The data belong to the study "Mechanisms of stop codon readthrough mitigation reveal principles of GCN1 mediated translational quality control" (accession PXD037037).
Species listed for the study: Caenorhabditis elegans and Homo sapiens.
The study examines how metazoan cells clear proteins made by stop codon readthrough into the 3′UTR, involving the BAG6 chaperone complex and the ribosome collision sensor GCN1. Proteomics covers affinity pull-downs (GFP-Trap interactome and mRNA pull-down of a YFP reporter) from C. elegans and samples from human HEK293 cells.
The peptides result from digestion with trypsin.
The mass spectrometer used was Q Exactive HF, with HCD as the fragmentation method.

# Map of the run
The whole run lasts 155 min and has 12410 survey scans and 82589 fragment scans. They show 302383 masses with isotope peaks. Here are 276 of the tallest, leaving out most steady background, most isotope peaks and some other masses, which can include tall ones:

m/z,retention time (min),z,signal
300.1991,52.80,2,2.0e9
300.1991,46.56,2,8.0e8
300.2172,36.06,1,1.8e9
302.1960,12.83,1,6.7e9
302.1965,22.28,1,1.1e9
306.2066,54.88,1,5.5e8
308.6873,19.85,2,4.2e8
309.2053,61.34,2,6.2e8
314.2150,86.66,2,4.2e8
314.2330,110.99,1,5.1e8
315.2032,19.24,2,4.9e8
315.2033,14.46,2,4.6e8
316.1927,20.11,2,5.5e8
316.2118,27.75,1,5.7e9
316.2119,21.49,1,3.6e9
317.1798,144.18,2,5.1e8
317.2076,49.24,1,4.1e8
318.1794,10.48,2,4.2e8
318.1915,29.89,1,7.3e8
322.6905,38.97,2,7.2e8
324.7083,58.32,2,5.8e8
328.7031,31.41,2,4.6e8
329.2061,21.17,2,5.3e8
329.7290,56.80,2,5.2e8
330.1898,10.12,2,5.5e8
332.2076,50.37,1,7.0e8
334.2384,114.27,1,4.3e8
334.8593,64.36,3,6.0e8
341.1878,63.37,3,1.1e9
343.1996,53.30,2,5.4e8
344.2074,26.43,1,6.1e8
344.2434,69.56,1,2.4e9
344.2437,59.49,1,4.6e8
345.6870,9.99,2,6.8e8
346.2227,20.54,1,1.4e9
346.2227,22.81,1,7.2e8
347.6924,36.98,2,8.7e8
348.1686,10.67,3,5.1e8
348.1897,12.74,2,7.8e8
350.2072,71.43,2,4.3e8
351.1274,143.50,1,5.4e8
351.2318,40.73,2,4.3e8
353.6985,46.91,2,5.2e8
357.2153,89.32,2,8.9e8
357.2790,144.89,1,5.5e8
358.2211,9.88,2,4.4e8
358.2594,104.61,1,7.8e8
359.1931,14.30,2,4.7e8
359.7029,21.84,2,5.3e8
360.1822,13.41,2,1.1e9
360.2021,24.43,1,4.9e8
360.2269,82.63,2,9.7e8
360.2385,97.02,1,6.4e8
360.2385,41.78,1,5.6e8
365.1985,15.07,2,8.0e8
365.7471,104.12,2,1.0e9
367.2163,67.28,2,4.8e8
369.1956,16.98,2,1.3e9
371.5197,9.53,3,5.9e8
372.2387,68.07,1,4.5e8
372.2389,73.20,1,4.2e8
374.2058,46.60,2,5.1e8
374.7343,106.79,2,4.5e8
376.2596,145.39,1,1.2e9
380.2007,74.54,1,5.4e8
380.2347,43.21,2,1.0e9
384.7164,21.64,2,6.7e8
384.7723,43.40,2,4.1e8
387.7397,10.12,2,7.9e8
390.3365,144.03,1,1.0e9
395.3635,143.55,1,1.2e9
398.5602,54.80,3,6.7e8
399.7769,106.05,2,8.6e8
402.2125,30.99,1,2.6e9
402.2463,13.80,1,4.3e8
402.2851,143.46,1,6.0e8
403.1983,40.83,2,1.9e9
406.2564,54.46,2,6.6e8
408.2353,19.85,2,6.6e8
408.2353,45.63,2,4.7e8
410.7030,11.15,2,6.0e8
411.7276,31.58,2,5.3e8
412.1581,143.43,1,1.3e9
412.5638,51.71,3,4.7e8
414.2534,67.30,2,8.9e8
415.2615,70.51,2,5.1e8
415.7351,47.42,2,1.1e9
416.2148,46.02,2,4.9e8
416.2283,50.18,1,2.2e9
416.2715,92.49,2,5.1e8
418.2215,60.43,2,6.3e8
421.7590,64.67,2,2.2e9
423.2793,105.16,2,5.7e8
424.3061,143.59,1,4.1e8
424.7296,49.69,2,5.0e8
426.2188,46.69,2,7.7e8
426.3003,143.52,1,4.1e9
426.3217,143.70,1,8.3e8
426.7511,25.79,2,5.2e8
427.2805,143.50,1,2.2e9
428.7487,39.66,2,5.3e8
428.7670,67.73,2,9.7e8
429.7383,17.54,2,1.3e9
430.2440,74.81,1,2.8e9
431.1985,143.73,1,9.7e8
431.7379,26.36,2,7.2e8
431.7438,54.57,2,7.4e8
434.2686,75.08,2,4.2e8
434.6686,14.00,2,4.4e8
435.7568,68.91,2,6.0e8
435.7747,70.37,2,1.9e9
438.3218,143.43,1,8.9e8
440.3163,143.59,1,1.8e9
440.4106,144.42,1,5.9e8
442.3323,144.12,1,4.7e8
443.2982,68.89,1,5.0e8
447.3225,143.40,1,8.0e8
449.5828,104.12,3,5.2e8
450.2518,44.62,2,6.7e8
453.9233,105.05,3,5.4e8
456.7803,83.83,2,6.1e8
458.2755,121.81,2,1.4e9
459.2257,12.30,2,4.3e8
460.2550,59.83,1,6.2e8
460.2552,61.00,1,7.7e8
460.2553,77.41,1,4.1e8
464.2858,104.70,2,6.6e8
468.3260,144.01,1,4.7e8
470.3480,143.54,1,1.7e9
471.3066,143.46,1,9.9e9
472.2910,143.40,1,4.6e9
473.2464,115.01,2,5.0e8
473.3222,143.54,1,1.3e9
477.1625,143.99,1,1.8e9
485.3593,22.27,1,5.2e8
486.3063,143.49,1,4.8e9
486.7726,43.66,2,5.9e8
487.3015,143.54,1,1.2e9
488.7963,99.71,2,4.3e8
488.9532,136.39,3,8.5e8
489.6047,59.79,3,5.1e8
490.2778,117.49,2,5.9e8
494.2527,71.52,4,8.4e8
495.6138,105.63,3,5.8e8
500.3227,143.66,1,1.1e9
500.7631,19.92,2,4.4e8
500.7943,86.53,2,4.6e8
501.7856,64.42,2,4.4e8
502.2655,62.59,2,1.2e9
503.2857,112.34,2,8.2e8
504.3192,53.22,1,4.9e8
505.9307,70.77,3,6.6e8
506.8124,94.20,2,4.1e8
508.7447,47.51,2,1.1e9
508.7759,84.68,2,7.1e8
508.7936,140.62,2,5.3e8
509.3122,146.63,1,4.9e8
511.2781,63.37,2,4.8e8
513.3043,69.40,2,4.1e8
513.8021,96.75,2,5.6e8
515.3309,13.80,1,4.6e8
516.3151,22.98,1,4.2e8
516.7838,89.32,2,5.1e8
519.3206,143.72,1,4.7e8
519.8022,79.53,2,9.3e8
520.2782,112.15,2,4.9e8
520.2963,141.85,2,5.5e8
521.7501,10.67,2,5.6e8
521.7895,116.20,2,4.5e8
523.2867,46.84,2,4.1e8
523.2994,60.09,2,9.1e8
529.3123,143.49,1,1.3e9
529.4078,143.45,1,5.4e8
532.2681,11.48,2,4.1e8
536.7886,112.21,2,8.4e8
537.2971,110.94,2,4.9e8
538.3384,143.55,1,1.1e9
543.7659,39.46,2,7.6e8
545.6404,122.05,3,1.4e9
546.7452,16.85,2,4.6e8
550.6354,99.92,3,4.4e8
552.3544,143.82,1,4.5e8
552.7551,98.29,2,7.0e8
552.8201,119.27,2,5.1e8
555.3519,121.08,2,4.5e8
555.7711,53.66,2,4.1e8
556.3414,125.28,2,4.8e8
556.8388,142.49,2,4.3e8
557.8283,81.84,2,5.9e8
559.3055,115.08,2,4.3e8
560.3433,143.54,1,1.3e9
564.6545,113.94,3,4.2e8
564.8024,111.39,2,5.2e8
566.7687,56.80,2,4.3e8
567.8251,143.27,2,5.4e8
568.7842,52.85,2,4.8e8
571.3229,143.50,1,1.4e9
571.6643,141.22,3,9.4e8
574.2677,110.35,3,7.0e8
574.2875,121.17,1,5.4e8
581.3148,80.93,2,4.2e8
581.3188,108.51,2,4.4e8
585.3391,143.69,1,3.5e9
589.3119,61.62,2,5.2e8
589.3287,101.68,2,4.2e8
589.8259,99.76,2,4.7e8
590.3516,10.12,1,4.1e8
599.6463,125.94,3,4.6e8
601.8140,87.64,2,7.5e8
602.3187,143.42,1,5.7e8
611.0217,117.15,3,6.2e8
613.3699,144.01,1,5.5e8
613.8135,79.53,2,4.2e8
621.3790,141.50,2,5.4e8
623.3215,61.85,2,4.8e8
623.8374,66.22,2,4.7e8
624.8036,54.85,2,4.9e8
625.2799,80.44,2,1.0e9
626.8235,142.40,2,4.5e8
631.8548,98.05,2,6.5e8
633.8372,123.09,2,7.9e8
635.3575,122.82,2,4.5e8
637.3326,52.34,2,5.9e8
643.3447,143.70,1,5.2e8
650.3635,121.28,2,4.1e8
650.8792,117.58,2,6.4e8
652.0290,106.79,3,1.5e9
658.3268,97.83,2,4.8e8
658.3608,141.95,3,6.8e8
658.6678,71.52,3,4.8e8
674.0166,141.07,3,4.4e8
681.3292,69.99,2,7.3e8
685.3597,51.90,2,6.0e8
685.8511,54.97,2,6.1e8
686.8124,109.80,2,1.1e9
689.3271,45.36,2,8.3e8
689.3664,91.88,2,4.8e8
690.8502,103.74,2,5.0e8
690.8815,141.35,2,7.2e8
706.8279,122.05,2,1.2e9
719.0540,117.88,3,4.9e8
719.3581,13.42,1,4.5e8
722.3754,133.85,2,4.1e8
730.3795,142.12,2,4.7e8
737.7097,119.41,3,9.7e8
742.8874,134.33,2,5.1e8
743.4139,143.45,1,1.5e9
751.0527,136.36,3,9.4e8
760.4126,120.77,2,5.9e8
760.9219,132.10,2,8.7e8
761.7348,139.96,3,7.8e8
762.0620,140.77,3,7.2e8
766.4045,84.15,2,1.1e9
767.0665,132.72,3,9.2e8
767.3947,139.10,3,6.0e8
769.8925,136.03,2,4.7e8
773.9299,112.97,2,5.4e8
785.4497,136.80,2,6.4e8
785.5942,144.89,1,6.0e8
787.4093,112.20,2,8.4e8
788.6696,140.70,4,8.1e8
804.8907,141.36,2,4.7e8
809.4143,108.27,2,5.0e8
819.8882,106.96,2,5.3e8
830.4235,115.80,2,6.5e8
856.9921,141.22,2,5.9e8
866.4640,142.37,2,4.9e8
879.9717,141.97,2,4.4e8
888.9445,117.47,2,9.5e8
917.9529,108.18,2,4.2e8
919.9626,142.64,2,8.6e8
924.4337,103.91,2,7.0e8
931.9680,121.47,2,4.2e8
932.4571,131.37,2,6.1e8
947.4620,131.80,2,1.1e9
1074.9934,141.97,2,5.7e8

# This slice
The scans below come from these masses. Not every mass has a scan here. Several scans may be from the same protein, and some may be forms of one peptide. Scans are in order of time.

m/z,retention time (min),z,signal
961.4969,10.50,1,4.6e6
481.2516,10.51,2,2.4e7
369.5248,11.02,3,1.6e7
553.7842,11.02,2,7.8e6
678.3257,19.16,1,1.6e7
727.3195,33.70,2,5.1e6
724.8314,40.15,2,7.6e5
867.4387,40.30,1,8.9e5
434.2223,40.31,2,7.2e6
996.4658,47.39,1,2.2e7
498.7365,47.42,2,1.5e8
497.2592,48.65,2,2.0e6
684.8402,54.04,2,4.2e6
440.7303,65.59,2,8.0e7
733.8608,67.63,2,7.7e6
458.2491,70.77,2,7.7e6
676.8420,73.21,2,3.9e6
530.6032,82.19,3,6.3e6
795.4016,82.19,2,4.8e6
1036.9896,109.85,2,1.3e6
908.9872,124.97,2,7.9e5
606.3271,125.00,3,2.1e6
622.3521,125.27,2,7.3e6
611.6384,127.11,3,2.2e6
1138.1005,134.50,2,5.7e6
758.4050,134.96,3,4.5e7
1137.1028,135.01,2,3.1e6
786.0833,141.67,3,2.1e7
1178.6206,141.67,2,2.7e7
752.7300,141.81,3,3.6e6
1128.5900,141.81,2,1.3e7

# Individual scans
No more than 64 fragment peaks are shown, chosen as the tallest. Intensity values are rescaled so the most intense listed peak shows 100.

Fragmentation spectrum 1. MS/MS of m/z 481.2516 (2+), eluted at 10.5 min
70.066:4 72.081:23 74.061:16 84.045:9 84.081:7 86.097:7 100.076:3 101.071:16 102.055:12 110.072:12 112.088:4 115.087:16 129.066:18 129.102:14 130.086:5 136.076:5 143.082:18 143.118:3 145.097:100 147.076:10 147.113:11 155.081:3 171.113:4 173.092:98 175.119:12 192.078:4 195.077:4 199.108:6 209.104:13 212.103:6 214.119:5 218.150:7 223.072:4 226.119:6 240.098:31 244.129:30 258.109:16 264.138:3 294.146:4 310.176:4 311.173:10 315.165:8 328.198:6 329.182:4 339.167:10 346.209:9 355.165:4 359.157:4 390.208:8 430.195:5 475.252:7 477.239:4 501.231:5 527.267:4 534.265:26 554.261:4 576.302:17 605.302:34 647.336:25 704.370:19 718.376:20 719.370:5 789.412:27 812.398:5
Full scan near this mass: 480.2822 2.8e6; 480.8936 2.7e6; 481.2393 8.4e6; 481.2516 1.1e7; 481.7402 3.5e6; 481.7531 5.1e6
Peak labels:
mz,ion
147.113,y1 +K
218.150,y2 +A
346.209,y3 +Q
475.252,y4 +E
576.302,y5 +T
647.336,y6 +A
718.376,y7 +A
789.412,y8 +A
173.092,b2 +TA
244.129,b3 +A
315.165,b4 +A
129.102,y1-H2O
130.086,y1-NH3
328.198,y3-H2O
329.182,y3-NH3
155.081,b2-H2O
226.119,b3-H2O
74.061,a1
145.097,a2
115.087,AA-CO internal
143.082,AA internal
214.119,AAA internal
240.098,EQ-H2O internal
258.109,EQ internal
359.157,TEQ internal
430.195,ATEQ internal
84.045,E-H2O immonium
84.081,K-NH3 immonium
101.071,Q immonium
102.055,E immonium
Best match: TAAAATEQAK [almost certain, 99%]

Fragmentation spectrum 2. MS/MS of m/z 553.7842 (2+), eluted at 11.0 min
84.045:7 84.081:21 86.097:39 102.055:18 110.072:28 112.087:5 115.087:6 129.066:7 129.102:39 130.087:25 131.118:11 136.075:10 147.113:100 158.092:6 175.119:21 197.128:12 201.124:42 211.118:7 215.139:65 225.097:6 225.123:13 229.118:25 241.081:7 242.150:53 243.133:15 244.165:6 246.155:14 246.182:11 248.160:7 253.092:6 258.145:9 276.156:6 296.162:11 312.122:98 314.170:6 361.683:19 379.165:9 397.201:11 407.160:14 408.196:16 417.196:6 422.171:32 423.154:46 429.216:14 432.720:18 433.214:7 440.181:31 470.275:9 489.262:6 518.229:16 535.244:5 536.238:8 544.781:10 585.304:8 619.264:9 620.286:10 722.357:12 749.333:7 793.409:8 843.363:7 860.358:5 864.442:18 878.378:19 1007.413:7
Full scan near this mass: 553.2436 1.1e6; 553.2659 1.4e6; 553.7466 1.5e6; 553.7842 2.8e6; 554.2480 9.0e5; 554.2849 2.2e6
Peak labels:
mz,ion
147.113,y1 +K
246.182,y2 +V
470.275,y4 +SH
585.304,y5 +D
722.357,y6 +H
361.683,y6^2
397.201,y7^2 +A
864.442,y8 +A
432.720,y8^2
489.262,y9^2 +I
243.133,b2 +EI
314.170,b3 +A
129.102,y1-H2O
130.087,y1-NH3
225.123,b2-H2O
296.162,b3-H2O
843.363,b8-H2O
102.055,a1
215.139,a2
544.781,parent-H2O^2
84.045,E-H2O immonium
84.081,K-NH3 immonium
86.097,L/I immonium
110.072,H immonium
Best match: EIAAHDSHVK [almost certain, 99%]

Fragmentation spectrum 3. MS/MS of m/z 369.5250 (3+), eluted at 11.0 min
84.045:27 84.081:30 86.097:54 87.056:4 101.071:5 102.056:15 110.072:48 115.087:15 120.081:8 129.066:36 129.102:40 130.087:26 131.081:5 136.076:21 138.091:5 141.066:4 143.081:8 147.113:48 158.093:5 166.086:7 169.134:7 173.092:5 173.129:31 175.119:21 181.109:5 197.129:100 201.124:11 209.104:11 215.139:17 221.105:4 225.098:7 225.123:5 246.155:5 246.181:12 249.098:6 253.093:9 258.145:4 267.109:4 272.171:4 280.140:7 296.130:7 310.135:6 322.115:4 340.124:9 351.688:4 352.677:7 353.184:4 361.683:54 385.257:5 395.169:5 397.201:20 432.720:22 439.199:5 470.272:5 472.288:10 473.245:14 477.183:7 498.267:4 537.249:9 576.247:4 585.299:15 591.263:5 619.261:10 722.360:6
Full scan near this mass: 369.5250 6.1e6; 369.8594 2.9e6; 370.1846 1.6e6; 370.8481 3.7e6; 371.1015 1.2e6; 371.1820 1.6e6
Same neutral mass as scan 2, at another charge and at about the same time. The peaks in common include that scan's y1, y2, y4, y5, y6, y6^2, y7^2 and y8^2.
Peak labels:
mz,ion
147.113,y1 +K
246.181,y2 +V
470.272,y4 +SH
585.299,y5 +D
722.360,y6 +H
361.683,y6^2
397.201,y7^2 +A
432.720,y8^2 +A
129.102,y1-H2O
130.087,y1-NH3
352.677,y6-H2O^2
225.123,b2-H2O
102.056,a1
215.139,a2
280.140,AAH internal
322.115,HDS-H2O internal
340.124,HDS internal
395.169,AAHD internal
477.183,HDSH internal
84.045,E-H2O immonium
84.081,K-NH3 immonium
86.097,L/I immonium
110.072,H immonium
Best match: EIAAHDSHVK [almost certain, 99%]

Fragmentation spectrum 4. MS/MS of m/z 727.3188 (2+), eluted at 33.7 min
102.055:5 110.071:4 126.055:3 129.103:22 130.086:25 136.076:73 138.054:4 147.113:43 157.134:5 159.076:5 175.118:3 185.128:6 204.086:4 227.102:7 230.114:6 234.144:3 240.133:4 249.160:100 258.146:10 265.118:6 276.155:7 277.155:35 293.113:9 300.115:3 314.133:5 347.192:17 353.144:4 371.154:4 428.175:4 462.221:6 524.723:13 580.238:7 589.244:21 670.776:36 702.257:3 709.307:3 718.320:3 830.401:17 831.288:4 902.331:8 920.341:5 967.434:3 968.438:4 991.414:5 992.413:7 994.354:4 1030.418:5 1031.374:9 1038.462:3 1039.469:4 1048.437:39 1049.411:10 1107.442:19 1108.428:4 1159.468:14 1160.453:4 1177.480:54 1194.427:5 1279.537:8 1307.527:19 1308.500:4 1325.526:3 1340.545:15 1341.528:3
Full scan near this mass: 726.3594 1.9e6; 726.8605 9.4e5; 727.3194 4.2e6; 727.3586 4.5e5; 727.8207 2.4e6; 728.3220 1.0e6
Peak labels: no assignments
Best match: no confident match

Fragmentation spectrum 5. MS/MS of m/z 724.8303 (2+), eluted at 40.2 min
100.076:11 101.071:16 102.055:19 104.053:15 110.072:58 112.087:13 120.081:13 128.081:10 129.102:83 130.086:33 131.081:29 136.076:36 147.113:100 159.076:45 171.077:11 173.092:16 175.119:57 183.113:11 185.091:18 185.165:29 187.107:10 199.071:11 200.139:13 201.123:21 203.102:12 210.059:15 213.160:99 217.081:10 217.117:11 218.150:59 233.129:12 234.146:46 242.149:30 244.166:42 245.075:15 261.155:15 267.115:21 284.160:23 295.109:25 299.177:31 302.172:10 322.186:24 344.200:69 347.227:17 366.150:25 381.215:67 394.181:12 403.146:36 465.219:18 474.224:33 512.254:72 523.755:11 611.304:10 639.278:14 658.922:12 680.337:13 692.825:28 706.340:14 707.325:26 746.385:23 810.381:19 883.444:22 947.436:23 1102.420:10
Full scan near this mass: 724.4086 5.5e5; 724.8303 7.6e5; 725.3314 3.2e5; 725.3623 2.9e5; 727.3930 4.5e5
Peak labels:
mz,ion
147.113,y1 +K
234.146,y2 +S
347.227,y3 +L
810.381,y7
947.436,y8 +H
474.224,y8^2
523.755,y9^2 +V
159.076,b2 +SA
403.146,b4 +ED
639.278,b6 +VH
1102.420,b10
129.102,y1-H2O
130.086,y1-NH3
217.117,y2-NH3
746.385,y7-CH4SO
883.444,y8-CH4SO
465.219,y8-H2O^2
131.081,a2
692.825,parent-CH4SO^2
101.071,Q immonium
102.055,E immonium
104.053,M immonium
110.072,H immonium
Best match: SAEDVHGM[Oxidation]MQLSK [about even, 55%]; SAEDVHGMM[Oxidation]QLSK [about even, 40%]
The doubt is over which residue is modified.

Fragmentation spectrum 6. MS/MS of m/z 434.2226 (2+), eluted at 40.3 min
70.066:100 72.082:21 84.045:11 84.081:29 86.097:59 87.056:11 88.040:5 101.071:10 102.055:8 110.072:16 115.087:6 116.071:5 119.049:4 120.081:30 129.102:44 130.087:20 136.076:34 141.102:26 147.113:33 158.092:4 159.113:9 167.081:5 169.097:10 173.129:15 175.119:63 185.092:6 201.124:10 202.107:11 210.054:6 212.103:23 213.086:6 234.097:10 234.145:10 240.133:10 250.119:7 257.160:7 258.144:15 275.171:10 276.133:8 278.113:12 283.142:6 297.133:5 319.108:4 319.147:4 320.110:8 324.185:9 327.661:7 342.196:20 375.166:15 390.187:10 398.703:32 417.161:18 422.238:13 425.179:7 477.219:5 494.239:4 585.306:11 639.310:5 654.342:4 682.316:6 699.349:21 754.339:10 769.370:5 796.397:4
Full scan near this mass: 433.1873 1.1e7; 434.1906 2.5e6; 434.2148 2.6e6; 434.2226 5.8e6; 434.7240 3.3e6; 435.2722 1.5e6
Peak labels:
mz,ion
147.113,y1 +K
275.171,y2 +Q
422.238,y3 +F
585.306,y4 +Y
699.349,y5 +N
796.397,y6 +P
398.703,y6^2
169.097,b2 +AP
283.142,b3 +N
129.102,y1-H2O
130.087,y1-NH3
257.160,y2-H2O
258.144,y2-NH3
682.316,y5-NH3
390.187,y6-NH3^2
141.102,a2
375.166,PNY internal
425.179,NYF internal
70.066,P immonium
84.045,Q-NH3 immonium
84.081,K-NH3 immonium
87.056,N immonium
101.071,Q immonium
120.081,F immonium
136.076,Y immonium
Best match: APNYFQK [almost certain, 99%]

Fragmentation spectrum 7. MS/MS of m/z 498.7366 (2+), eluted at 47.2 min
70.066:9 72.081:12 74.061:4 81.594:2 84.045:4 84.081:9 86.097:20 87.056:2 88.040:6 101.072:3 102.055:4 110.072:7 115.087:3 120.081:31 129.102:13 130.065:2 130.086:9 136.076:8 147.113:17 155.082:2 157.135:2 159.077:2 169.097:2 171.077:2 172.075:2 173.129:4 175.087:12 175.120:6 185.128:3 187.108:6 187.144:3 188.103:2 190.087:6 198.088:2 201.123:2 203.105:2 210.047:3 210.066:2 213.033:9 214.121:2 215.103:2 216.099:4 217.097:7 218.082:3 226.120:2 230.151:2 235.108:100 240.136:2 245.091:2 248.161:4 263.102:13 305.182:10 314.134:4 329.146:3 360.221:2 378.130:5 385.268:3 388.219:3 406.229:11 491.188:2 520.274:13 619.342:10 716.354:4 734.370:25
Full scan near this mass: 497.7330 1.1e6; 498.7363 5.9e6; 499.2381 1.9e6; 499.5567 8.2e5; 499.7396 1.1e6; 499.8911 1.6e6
Peak labels:
mz,ion
147.113,y1 +K
248.161,y2 +T
305.182,y3 +G
406.229,y4 +T
520.274,y5 +N
619.342,y6 +V
734.370,y7 +D
263.102,b2 +DF
378.130,b3 +D
129.102,y1-H2O
130.086,y1-NH3
230.151,y2-H2O
388.219,y4-H2O
716.354,y7-H2O
245.091,b2-H2O
88.040,a1
235.108,a2
159.077,TG internal
187.108,DV-CO internal
188.103,NT-CO internal
198.088,NT-H2O internal
214.121,VN internal
215.103,DV internal
216.099,NT internal
329.146,DVN internal
72.081,V immonium
74.061,T immonium
84.081,K-NH3 immonium
87.056,N immonium
120.081,F immonium
Best match: DFDVNTGTK [almost certain, 99%]

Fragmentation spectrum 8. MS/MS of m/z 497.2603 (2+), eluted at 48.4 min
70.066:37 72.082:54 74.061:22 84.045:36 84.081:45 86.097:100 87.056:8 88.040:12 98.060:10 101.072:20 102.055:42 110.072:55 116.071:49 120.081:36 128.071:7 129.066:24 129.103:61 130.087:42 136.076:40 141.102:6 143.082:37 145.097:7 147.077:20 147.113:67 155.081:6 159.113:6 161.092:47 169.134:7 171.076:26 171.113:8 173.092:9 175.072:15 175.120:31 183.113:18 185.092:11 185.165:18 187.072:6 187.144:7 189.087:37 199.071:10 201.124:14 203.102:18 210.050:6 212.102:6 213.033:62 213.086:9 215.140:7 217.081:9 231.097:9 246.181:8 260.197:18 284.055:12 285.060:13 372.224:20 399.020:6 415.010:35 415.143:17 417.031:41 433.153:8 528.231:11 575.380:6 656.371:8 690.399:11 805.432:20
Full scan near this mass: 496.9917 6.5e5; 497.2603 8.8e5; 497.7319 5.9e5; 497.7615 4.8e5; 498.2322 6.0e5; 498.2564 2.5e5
Peak labels:
mz,ion
147.113,y1 +K
260.197,y2 +L
575.380,y5 +TTL
690.399,y6 +D
805.432,y7 +D
189.087,b2 +ST
129.103,y1-H2O
130.087,y1-NH3
171.076,b2-H2O
161.092,a2
433.153,TDDT internal
74.061,T immonium
84.081,K-NH3 immonium
86.097,L/I immonium
88.040,D immonium
Best match: STDDTTLLK [almost certain, 99%]

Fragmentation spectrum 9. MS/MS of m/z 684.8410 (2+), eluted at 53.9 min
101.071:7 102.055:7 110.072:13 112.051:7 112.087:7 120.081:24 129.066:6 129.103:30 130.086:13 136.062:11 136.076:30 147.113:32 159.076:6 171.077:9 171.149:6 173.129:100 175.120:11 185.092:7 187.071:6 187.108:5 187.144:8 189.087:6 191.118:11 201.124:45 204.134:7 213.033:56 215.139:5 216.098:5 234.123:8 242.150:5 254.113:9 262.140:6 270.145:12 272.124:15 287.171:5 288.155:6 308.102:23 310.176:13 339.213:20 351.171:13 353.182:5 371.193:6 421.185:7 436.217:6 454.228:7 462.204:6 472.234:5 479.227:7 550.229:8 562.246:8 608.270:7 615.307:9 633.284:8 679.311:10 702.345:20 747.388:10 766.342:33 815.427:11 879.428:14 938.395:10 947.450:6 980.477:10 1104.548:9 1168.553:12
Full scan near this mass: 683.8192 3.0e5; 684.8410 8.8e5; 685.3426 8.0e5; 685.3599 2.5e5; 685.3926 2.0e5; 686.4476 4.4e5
Peak labels:
mz,ion
147.113,y1 +K
204.134,y2 +G
351.171,y3 +M[Oxidation]
479.227,y4 +Q
608.270,y5 +E
679.311,y6 +A
766.342,y7 +S
879.428,y8 +L
980.477,y9 +T
1168.553,y11 +ST
201.124,b2 +SI
288.155,b3 +S
129.103,y1-H2O
130.086,y1-NH3
187.108,y2-NH3
287.171,y3-CH4SO
462.204,y4-NH3
615.307,y6-CH4SO
702.345,y7-CH4SO
815.427,y8-CH4SO
1104.548,y11-CH4SO
270.145,b3-H2O
371.193,b4-H2O
472.234,b5-H2O
173.129,a2
159.076,SA internal
171.077,ST-H2O internal
187.144,TL-CO internal
189.087,ST internal
215.139,TL internal
101.071,Q immonium
102.055,E immonium
Best match: SISTTLSAEQM[Oxidation]GK [almost certain, 99%]

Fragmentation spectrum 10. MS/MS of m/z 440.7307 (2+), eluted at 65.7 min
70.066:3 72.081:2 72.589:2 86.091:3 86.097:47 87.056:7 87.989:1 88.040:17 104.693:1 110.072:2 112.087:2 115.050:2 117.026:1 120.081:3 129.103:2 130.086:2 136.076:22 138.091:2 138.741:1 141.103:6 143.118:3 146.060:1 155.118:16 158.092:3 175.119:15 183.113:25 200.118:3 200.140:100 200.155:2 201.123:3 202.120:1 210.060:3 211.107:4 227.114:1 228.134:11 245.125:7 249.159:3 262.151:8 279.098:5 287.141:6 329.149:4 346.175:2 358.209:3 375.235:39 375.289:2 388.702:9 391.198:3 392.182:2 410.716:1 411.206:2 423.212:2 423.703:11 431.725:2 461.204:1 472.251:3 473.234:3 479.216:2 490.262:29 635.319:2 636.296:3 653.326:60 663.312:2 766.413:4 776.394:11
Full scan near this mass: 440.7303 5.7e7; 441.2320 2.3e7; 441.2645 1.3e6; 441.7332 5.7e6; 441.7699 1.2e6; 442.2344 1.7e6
Peak labels:
mz,ion
175.119,y1 +R
262.151,y2 +S
375.235,y3 +L
490.262,y4 +D
653.326,y5 +Y
766.413,y6 +L
228.134,b2 +NL
391.198,b3 +Y
158.092,y1-NH3
245.125,y2-NH3
358.209,y3-NH3
472.251,y4-H2O
473.234,y4-NH3
635.319,y5-H2O
636.296,y5-NH3
211.107,b2-NH3
87.056,a1
200.140,a2
431.725,parent-H2O^2
183.113,LS-H2O internal
201.123,LS internal
279.098,YD internal
392.182,LYD internal
479.216,YDLS internal
86.097,L/I immonium
88.040,D immonium
112.087,R-NH3 immonium
136.076,Y immonium
Best match: NLYDLSR [almost certain, 99%]

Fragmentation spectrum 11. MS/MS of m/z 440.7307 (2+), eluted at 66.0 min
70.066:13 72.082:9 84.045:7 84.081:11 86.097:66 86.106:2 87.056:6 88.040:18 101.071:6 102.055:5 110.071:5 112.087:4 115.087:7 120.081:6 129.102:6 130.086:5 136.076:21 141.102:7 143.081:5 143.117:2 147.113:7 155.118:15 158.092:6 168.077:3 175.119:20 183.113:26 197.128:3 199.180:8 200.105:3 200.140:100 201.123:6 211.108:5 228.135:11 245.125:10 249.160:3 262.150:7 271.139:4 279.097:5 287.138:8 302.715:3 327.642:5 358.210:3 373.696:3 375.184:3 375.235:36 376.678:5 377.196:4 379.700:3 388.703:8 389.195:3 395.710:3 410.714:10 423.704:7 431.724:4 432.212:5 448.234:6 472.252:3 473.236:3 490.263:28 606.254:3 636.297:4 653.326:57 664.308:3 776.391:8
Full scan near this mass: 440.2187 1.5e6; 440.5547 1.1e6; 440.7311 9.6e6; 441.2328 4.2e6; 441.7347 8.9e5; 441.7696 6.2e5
The same precursor as scan 10 and at about the same time. Recurring here: that scan's b2, y1, y2, y3, y4 and y5.
Peak labels:
mz,ion
175.119,y1 +R
262.150,y2 +S
375.235,y3 +L
490.263,y4 +D
653.326,y5 +Y
228.135,b2 +NL
158.092,y1-NH3
245.125,y2-NH3
358.210,y3-NH3
472.252,y4-H2O
473.236,y4-NH3
636.297,y5-NH3
211.108,b2-NH3
87.056,a1
200.140,a2
431.724,parent-H2O^2
432.212,parent-NH3^2
183.113,LS-H2O internal
201.123,LS internal
279.097,YD internal
86.097,L/I immonium
88.040,D immonium
112.087,R-NH3 immonium
136.076,Y immonium
Best match: NLYDLSR [almost certain, 98%]

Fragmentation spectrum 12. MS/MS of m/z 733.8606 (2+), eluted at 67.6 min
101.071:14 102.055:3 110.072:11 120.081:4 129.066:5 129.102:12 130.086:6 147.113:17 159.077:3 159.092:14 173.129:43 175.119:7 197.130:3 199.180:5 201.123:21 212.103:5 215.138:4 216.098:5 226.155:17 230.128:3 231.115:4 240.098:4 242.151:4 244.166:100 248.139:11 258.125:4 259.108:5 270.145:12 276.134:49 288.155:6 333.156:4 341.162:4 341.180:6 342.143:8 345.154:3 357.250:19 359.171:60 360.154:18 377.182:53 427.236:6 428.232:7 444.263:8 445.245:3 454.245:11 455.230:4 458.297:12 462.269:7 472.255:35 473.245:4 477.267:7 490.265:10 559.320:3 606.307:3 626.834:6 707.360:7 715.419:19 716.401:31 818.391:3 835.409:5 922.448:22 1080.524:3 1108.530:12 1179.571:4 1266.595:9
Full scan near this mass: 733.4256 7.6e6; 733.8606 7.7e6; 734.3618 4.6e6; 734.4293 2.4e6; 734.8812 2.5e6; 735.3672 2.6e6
Peak labels:
mz,ion
147.113,y1 +K
477.267,y5
606.307,y6 +E
707.360,y7 +T
835.409,y8 +Q
922.448,y9 +S
1108.530,y10 +W
1179.571,y11 +A
1266.595,y12 +S
201.123,b2 +SI
288.155,b3 +S
129.102,y1-H2O
130.086,y1-NH3
818.391,y8-NH3
270.145,b3-H2O
341.180,b4-H2O
173.129,a2
345.154,SAW internal
101.071,Q immonium
102.055,E immonium
159.092,W immonium
Best match: SISAWSQTEGSSVK [almost certain, 99%]

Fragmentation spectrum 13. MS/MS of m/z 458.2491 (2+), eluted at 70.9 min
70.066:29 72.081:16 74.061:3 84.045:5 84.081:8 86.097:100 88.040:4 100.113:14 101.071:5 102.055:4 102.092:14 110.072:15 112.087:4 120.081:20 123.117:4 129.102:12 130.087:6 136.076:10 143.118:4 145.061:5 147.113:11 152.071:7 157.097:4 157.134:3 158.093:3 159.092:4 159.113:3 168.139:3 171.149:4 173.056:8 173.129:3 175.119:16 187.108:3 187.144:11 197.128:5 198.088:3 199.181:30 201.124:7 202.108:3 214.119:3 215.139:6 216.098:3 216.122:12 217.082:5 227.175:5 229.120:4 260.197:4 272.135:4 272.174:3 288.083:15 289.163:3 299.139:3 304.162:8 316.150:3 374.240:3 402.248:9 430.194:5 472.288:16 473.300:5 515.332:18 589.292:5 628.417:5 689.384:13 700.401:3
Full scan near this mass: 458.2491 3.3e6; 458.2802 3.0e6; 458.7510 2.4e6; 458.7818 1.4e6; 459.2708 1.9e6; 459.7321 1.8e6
Peak labels:
mz,ion
175.119,y1 +R
289.163,y2 +N
402.248,y3 +L
515.332,y4 +L
628.417,y5 +I
173.056,b2 +DG
288.083,b3 +D
158.093,y1-NH3
272.135,y2-NH3
88.040,a1
145.061,a2
86.097,L/I immonium
112.087,R-NH3 immonium
Best match: DGDILLNR [almost certain, 99%]

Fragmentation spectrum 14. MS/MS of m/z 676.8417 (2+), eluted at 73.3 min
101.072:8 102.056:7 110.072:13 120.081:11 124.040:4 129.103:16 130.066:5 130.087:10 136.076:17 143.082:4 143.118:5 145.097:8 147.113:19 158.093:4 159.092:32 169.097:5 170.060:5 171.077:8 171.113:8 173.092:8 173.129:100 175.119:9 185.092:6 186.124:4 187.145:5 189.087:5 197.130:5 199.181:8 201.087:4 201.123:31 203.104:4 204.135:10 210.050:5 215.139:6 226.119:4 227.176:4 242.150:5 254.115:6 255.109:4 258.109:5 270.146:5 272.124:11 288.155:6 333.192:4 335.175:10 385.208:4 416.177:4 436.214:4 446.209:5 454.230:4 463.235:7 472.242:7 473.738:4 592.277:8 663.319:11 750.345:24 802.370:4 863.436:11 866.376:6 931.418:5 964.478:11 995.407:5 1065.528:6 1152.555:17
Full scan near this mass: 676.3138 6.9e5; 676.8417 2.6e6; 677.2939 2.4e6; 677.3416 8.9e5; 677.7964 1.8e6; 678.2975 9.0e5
Against scan 9, the neutral mass is about 16.00 Da lighter. Shared peaks include scan 9's b2, b3, y1 and y2. Moved by the same mass: that scan's y3 to 335.175, y4 to 463.235, y5 to 592.277, y6 to 663.319, y7 to 750.345.
Peak labels:
mz,ion
147.113,y1 +K
204.135,y2 +G
335.175,y3 +M
463.235,y4 +Q
592.277,y5 +E
663.319,y6 +A
750.345,y7 +S
863.436,y8 +L
964.478,y9 +T
1065.528,y10 +T
1152.555,y11 +S
201.123,b2 +SI
288.155,b3 +S
129.103,y1-H2O
130.087,y1-NH3
186.124,y2-H2O
446.209,y4-NH3
473.738,y9-H2O^2
270.146,b3-H2O
472.242,b5-H2O
173.129,a2
171.077,ST-H2O internal
173.092,AE-CO internal
185.092,TT-H2O internal
187.145,TL-CO internal
189.087,ST internal
197.130,TL-H2O internal
201.087,AE internal
203.104,TT internal
215.139,TL internal
258.109,EQ internal
416.177,SAEQ internal
101.072,Q immonium
102.056,E immonium
Best match: SISTTLSAEQMGK [almost certain, 99%]

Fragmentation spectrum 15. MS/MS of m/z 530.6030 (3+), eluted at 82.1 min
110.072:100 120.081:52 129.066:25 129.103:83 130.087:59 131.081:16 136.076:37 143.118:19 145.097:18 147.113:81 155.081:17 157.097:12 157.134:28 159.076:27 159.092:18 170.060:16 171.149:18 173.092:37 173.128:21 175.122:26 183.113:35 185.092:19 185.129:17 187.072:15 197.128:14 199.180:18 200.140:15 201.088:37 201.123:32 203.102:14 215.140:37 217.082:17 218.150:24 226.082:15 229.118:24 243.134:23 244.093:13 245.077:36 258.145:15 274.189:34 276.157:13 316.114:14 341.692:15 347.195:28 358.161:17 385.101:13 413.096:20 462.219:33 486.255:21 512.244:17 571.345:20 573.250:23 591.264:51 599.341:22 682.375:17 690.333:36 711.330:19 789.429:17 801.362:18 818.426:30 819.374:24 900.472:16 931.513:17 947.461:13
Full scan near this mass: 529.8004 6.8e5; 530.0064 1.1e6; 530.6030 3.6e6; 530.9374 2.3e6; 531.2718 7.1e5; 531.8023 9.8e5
Peak labels:
mz,ion
147.113,y1 +K
276.157,y2 +E
347.195,y3 +A
462.219,y4 +D
591.264,y5 +E
690.333,y6 +V
819.374,y7 +E
486.255,b4
599.341,b5 +I
900.472,b8 +TAE
129.103,y1-H2O
130.087,y1-NH3
258.145,y2-H2O
573.250,y5-H2O
801.362,y7-H2O
682.375,b6-H2O
341.692,b6-H2O^2
571.345,a5
316.114,EDA internal
358.161,IDE internal
Best match: KIDEITAEVEDAEK [almost certain, 99%]

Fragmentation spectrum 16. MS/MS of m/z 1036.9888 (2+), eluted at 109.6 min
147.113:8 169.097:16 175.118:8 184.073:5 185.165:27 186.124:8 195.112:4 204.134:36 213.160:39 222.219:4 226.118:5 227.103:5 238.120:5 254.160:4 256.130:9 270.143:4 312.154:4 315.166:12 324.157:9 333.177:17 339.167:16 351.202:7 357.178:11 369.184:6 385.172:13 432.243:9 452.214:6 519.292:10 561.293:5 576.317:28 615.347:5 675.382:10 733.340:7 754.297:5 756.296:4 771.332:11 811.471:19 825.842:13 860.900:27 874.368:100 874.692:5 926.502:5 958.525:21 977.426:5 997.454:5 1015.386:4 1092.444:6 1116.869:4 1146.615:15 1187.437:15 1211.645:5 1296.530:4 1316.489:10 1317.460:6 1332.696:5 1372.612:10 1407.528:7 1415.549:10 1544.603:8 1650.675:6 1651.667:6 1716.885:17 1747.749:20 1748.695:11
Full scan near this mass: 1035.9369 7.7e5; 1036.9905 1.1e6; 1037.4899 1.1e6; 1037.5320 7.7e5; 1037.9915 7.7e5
Peak labels:
mz,ion
147.113,y1 +K
204.134,y2 +G
333.177,y3 +E
432.243,y4 +V
561.293,y5 +E
733.340,y7 +GD
1092.444,y10 +DED
1296.530,y12 +GF
1650.675,y15 +PEQ
825.842,y15^2
1747.749,y16 +P
874.368,y16^2
213.160,b2 +VI
186.124,y2-H2O
315.166,y3-H2O
185.165,a2
195.112,PP internal
227.103,PE internal
324.157,PPE internal
452.214,PPEQ internal
1651.667,y15 13C
Best match: VIIPPEQGFDEDGDEVEGK [almost certain, 99%]

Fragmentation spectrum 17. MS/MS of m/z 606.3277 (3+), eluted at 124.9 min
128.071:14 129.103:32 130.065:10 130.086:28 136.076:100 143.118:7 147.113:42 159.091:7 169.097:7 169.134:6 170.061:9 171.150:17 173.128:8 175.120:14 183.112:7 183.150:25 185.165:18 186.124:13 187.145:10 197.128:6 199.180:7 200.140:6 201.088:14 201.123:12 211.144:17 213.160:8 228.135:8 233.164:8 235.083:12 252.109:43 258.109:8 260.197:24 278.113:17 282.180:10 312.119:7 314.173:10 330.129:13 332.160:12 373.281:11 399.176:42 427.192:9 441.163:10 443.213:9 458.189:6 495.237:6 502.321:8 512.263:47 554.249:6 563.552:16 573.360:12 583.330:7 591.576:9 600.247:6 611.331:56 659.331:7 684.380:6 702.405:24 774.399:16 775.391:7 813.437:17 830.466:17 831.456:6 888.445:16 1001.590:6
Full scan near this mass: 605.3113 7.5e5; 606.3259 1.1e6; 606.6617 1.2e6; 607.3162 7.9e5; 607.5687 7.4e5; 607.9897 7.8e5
Peak labels:
mz,ion
147.113,y1 +K
260.197,y2 +I
373.281,y3 +L
187.145,y3^2
502.321,y4 +E
573.360,y5 +A
702.405,y6 +E
830.466,y7 +Q
252.109,b2 +NH
399.176,b3 +F
512.263,b4 +L
611.331,b5 +V
774.399,b6 +Y
888.445,b7 +N
129.103,y1-H2O
130.086,y1-NH3
813.437,y7-NH3
235.083,b2-NH3
495.237,b4-NH3
185.165,LV-CO internal
200.140,VQ-CO internal
201.088,EA internal
213.160,LV internal
228.135,VQ internal
258.109,QE internal
278.113,YN internal
312.119,EAE-H2O internal
314.173,AEL internal
330.129,EAE internal
443.213,EAEL internal
458.189,QEAE internal
136.076,Y immonium
Best match: NHFLVYNVQEAELIK [almost certain, 99%]

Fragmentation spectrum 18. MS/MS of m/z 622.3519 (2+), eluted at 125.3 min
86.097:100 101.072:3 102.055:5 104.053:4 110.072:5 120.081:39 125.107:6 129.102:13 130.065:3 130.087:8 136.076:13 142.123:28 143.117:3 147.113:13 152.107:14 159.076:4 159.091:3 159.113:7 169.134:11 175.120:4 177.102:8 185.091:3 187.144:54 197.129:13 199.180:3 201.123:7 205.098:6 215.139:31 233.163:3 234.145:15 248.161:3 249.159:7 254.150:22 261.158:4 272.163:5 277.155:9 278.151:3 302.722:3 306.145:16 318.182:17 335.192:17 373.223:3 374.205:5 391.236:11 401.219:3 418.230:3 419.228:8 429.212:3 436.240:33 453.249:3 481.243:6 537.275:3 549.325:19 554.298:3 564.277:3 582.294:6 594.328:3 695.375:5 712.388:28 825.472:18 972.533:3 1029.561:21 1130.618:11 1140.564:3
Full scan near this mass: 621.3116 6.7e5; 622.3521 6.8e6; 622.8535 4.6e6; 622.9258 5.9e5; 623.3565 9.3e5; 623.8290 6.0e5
Peak labels:
mz,ion
147.113,y1 +K
234.145,y2 +S
335.192,y3 +T
436.240,y4 +T
549.325,y5 +I
712.388,y6 +Y
825.472,y7 +L
972.533,y8 +F
1029.561,y9 +G
1130.618,y10 +T
215.139,b2 +LT
272.163,b3 +G
419.228,b4 +F
695.375,b6 +LY
129.102,y1-H2O
130.087,y1-NH3
418.230,y4-H2O
197.129,b2-H2O
254.150,b3-H2O
401.219,b4-H2O
187.144,a2
391.236,a4
159.076,TG internal
177.102,GF-CO internal
205.098,GF internal
233.163,FL-CO internal
249.159,LY-CO internal
261.158,FL internal
277.155,LY internal
306.145,TGF internal
318.182,GFL internal
481.243,GFLY internal
86.097,L/I immonium
120.081,F immonium
136.076,Y immonium
Best match: LTGFLYITTSK [almost certain, 99%]

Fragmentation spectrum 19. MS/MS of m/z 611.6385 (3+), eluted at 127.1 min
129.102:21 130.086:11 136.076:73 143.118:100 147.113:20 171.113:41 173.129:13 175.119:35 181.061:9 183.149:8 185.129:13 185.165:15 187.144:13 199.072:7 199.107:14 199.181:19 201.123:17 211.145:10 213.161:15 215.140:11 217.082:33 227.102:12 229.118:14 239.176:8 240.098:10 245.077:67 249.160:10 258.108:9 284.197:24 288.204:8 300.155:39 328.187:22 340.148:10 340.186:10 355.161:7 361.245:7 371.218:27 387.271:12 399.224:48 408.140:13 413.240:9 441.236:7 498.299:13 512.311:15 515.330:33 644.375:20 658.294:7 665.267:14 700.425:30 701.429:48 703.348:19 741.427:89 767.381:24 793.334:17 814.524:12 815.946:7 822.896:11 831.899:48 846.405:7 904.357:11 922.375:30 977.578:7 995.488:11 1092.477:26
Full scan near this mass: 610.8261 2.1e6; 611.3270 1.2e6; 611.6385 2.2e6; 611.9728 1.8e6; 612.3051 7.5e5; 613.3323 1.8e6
Peak labels:
mz,ion
175.119,y1 +R
288.204,y2 +L
387.271,y3 +V
515.330,y4 +Q
644.375,y5 +E
741.427,y6 +P
371.218,y6^2
703.348,y11^2
767.381,y12^2 +Q
831.899,y13^2 +E
171.113,b2 +GL
300.155,b3 +E
846.405,b7
1092.477,b9 +MD
498.299,y4-NH3
822.896,y13-H2O^2
143.118,a2
185.165,VL-CO internal
199.107,PE-CO internal
213.161,VL internal
227.102,PE internal
240.098,EQ-H2O internal
258.108,EQ internal
355.161,PEQ internal
Best match: GLEQFRDMDPEQVLR [almost certain, 99%]

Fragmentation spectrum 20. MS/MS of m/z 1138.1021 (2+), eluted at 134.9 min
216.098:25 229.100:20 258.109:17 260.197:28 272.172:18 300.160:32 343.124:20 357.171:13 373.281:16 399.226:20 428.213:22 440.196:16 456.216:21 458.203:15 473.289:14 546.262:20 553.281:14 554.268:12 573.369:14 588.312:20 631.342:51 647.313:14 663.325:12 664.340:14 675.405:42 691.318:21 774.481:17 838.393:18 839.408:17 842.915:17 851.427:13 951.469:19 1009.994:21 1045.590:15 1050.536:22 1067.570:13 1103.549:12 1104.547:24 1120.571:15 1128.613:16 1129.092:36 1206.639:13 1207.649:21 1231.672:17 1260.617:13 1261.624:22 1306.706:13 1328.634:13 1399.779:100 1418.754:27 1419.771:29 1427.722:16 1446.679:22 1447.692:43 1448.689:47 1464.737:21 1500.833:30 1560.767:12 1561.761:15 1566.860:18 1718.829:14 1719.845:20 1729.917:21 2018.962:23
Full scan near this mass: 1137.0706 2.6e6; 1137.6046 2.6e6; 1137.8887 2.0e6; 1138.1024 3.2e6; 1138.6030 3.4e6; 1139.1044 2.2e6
Peak labels:
mz,ion
260.197,y2 +IK
373.281,y3 +L
573.369,y5 +AE
1207.649,y10
1306.706,y11 +V
1419.771,y12 +L
1566.860,y13 +F
1067.570,b9
851.427,b14^2
951.469,b16^2 +AE
553.281,b5-H2O
554.268,b5-NH3
691.318,b6-NH3
838.393,b7-NH3
1050.536,b9-NH3
1328.634,b11-NH3
664.340,b11-H2O^2
1427.722,b12-NH3
842.915,b14-NH3^2
1128.613,parent-H2O^2
1129.092,parent-NH3^2
Best match: QLTNNHFLVYN[Deamidated]VQEAELIK at M+1 [about even, 55%]

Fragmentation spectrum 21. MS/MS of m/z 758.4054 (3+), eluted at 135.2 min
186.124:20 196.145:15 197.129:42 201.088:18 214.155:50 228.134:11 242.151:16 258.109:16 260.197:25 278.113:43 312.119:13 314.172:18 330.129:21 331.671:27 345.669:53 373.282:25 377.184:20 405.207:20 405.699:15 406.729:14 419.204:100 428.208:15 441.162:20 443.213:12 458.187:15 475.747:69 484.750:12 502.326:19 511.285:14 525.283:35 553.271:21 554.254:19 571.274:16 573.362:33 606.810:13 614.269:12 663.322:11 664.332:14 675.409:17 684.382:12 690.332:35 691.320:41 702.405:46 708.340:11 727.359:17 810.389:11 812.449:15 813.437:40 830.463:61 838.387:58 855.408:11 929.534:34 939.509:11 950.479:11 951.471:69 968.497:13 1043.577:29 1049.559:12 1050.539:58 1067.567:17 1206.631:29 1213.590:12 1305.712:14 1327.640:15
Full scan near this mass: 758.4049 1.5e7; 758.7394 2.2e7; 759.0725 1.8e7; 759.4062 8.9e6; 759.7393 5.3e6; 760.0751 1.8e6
Against scan 17, this peptide measures about 456.23 Da heavier. Recurring here: scan 17's y2, y3, y4, y5, y6 and y7. Moved by the same mass: scan 17's b2 to 708.340 (b6 here), b3 to 855.408 (b7 here), b4 to 968.497 (b8 here), b5 to 1067.567 (b9 here).
Peak labels:
mz,ion
260.197,y2 +IK
373.282,y3 +L
502.326,y4 +E
573.362,y5 +A
702.405,y6 +E
830.463,y7 +Q
929.534,y8 +V
1043.577,y9 +N
1206.631,y10 +Y
1305.712,y11 +V
242.151,b2 +QL
708.340,b6
855.408,b7 +F
428.208,b7^2
968.497,b8 +L
484.750,b8^2
1067.567,b9 +V
812.449,y7-H2O
813.437,y7-NH3
406.729,y7-H2O^2
553.271,b5-H2O
554.254,b5-NH3
690.332,b6-H2O
691.320,b6-NH3
345.669,b6-H2O^2
838.387,b7-NH3
419.204,b7-H2O^2
950.479,b8-H2O
951.471,b8-NH3
475.747,b8-H2O^2
1049.559,b9-H2O
1050.539,b9-NH3
525.283,b9-H2O^2
1213.590,b10-NH3
606.810,b10-H2O^2
1327.640,b11-NH3
664.332,b11-NH3^2
214.155,a2
201.088,EA internal
228.134,VQ internal
258.109,QE internal
278.113,YN internal
312.119,EAE-H2O internal
314.172,AEL internal
330.129,EAE internal
377.184,VYN internal
443.213,EAEL internal
458.187,QEAE internal
Best match: QLTNNHFLVYNVQEAELIK [almost certain, 99%]

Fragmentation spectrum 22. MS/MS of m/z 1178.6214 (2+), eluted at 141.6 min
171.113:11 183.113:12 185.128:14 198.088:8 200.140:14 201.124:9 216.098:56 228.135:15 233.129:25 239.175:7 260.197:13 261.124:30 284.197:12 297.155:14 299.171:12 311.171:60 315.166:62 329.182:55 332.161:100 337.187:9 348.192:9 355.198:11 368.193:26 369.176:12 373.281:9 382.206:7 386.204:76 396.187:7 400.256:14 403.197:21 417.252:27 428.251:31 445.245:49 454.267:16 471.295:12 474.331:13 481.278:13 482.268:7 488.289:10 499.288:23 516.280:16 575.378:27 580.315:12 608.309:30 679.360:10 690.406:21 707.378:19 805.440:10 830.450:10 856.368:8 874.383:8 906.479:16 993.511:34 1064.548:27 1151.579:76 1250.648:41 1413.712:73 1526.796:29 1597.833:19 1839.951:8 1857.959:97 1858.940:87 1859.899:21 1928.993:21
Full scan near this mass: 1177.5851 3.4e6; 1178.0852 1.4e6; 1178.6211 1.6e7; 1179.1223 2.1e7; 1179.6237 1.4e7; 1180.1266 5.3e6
Relative to scan 8, this peptide measures about 1362.72 Da heavier. Shared peaks include that scan's y2, y5 and y6.
Peak labels:
mz,ion
260.197,y2 +LK
373.281,y3 +L
474.331,y4 +T
575.378,y5 +T
690.406,y6 +D
906.479,y8 +TD
993.511,y9 +S
1064.548,y10 +A
1151.579,y11 +S
1250.648,y12 +V
1413.712,y13 +Y
1526.796,y14 +I
1597.833,y15 +A
1857.959,y17 +PY
1928.993,y18 +A
201.124,b2 +IS
329.182,b3 +Q
428.251,b4 +V
499.288,b5 +A
1839.951,y17-H2O
183.113,b2-H2O
311.171,b3-H2O
481.278,b5-H2O
400.256,a4
471.295,a5
171.113,VA internal
185.128,AI internal
198.088,SQ-H2O internal
200.140,QV-CO internal
216.098,SQ internal
228.135,QV internal
233.129,PY-CO internal
261.124,PY internal
297.155,SQV-H2O internal
299.171,QVA internal
315.166,SQV internal
332.161,APY internal
348.192,YAI internal
386.204,SQVA internal
403.197,APYA internal
445.245,PYAI internal
608.309,PYAIY internal
707.378,PYAIYV internal
Best match: ISQVAPYAIYVSASTDDTTLLK [almost certain, 99%]

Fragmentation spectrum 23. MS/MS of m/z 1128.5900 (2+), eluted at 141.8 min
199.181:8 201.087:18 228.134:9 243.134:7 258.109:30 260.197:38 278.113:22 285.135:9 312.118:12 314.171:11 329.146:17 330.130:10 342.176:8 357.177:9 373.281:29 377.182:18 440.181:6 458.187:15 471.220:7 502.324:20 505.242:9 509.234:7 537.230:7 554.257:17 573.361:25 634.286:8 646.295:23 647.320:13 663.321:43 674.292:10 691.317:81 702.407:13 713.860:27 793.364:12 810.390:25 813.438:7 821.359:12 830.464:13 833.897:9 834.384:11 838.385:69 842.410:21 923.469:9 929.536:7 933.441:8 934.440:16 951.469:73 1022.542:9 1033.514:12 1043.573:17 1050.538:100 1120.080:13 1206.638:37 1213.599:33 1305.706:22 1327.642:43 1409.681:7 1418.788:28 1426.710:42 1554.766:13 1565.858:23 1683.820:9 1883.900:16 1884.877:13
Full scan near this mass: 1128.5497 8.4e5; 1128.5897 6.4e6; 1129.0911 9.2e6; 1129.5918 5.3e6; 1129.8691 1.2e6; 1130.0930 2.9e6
Compared with scan 21, this peptide measures about 17.03 Da lighter. The peaks in common include that scan's y4, y5, y6, y7, y8, y9, y10 and y11. Moved by the same mass: scan 21's b6 to 691.317, b7 to 838.385, b8 to 951.469, b9 to 1050.538.
Peak labels:
mz,ion
260.197,y2 +IK
373.281,y3 +L
502.324,y4 +E
573.361,y5 +A
702.407,y6 +E
830.464,y7 +Q
929.536,y8 +V
1043.573,y9 +N
1206.638,y10 +Y
1305.706,y11 +V
1418.788,y12 +L
1565.858,y13 +F
554.257,b5
691.317,b6 +H
838.385,b7 +F
951.469,b8 +L
1050.538,b9 +V
1213.599,b10 +Y
1327.642,b11 +N
1426.710,b12 +V
713.860,b12^2
1554.766,b13 +Q
1683.820,b14 +E
842.410,b14^2
1883.900,b16 +AE
813.438,y7-NH3
537.230,b5-NH3
674.292,b6-NH3
821.359,b7-NH3
934.440,b8-NH3
1033.514,b9-NH3
1409.681,b12-NH3
833.897,b14-NH3^2
663.321,a6
810.390,a7
923.469,a8
1022.542,a9
1120.080,parent-NH3^2
201.087,EA internal
228.134,VQ internal
243.134,EL internal
258.109,QE internal
278.113,YN internal
285.135,HF internal
312.118,EAE-H2O internal
314.171,AEL internal
329.146,QEA internal
330.130,EAE internal
342.176,NVQ internal
357.177,VQE internal
377.182,VYN internal
458.187,QEAE internal
471.220,NVQE internal
505.242,YNVQ internal
Best match: [Gln->pyro-Glu]-QLTNNHFLVYNVQEAELIK [almost certain, 99%]

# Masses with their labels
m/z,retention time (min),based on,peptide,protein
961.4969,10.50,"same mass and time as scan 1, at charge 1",TAAAATEQAK,egl-45
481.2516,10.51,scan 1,TAAAATEQAK,egl-45
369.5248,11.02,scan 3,EIAAHDSHVK,egl-45
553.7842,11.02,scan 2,EIAAHDSHVK,egl-45
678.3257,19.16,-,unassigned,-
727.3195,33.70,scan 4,unassigned,-
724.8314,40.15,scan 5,SAEDVHGM[Oxidation]MQLSK (site uncertain),egl-45
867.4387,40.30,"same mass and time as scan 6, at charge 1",APNYFQK,egl-45
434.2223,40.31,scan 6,APNYFQK,egl-45
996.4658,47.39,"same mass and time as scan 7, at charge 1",DFDVNTGTK,CUB_2 domain-containing protein (Q17420)
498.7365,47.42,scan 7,DFDVNTGTK,CUB_2 domain-containing protein (Q17420)
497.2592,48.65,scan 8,STDDTTLLK,CUB_2 domain-containing protein (Q17420)
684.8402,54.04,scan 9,SISTTLSAEQM[Oxidation]GK,CUB_2 domain-containing protein (Q17420)
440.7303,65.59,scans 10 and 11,NLYDLSR,CUB_2 domain-containing protein (Q17420)
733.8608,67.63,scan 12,SISAWSQTEGSSVK,CUB_2 domain-containing protein (Q17420)
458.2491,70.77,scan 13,DGDILLNR,rpn-7
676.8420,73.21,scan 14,SISTTLSAEQMGK,CUB_2 domain-containing protein (Q17420)
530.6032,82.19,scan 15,KIDEITAEVEDAEK,rpn-7
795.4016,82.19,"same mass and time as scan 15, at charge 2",KIDEITAEVEDAEK,rpn-7
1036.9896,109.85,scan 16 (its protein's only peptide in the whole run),VIIPPEQGFDEDGDEVEGK,fkb-3 (rests on one peptide)
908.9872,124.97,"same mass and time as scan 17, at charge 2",NHFLVYNVQEAELIK,CUB_2 domain-containing protein (Q17420)
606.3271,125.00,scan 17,NHFLVYNVQEAELIK,CUB_2 domain-containing protein (Q17420)
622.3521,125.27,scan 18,LTGFLYITTSK,CUB_2 domain-containing protein (Q17420)
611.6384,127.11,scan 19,GLEQFRDMDPEQVLR,egl-45
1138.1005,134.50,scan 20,QLTNNHFLVYN[Deamidated]VQEAELIK at M+1 (uncertain),"CUB_2 domain-containing protein (Q17420), if the peptide is right"
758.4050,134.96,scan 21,QLTNNHFLVYNVQEAELIK,CUB_2 domain-containing protein (Q17420)
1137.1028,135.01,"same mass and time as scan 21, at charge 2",QLTNNHFLVYNVQEAELIK,CUB_2 domain-containing protein (Q17420)
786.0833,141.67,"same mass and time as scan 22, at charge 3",ISQVAPYAIYVSASTDDTTLLK,CUB_2 domain-containing protein (Q17420)
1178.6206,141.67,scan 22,ISQVAPYAIYVSASTDDTTLLK,CUB_2 domain-containing protein (Q17420)
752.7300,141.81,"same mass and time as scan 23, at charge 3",[Gln->pyro-Glu]-QLTNNHFLVYNVQEAELIK,CUB_2 domain-containing protein (Q17420)
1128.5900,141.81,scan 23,[Gln->pyro-Glu]-QLTNNHFLVYNVQEAELIK,CUB_2 domain-containing protein (Q17420)

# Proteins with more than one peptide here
- Scans 1, 2, 3, 5, 6 and 19: 5 peptides of Eukaryotic translation initiation factor 3 subunit A (egl-45, P34339). These scans cover residues 2-8, 257-269, 601-610, 668-682 and 747-756 of its 1076 residues.
- Scans 7, 8, 9, 10, 11, 12, 14, 17, 18, 21, 22 and 23: 9 peptides of CUB_2 domain-containing protein (B0024.4, Q17420). These scans cover residues 23-53, 66-72, 94-136 and 163-176 of its 390 residues. Scan 20 may belong here too.
- Scans 13 and 15: 2 peptides of 26S proteasome non-ATPase regulatory subunit 6 (rpn-7, Q20585). These scans cover residues 94-107 and 393-400 of its 410 residues.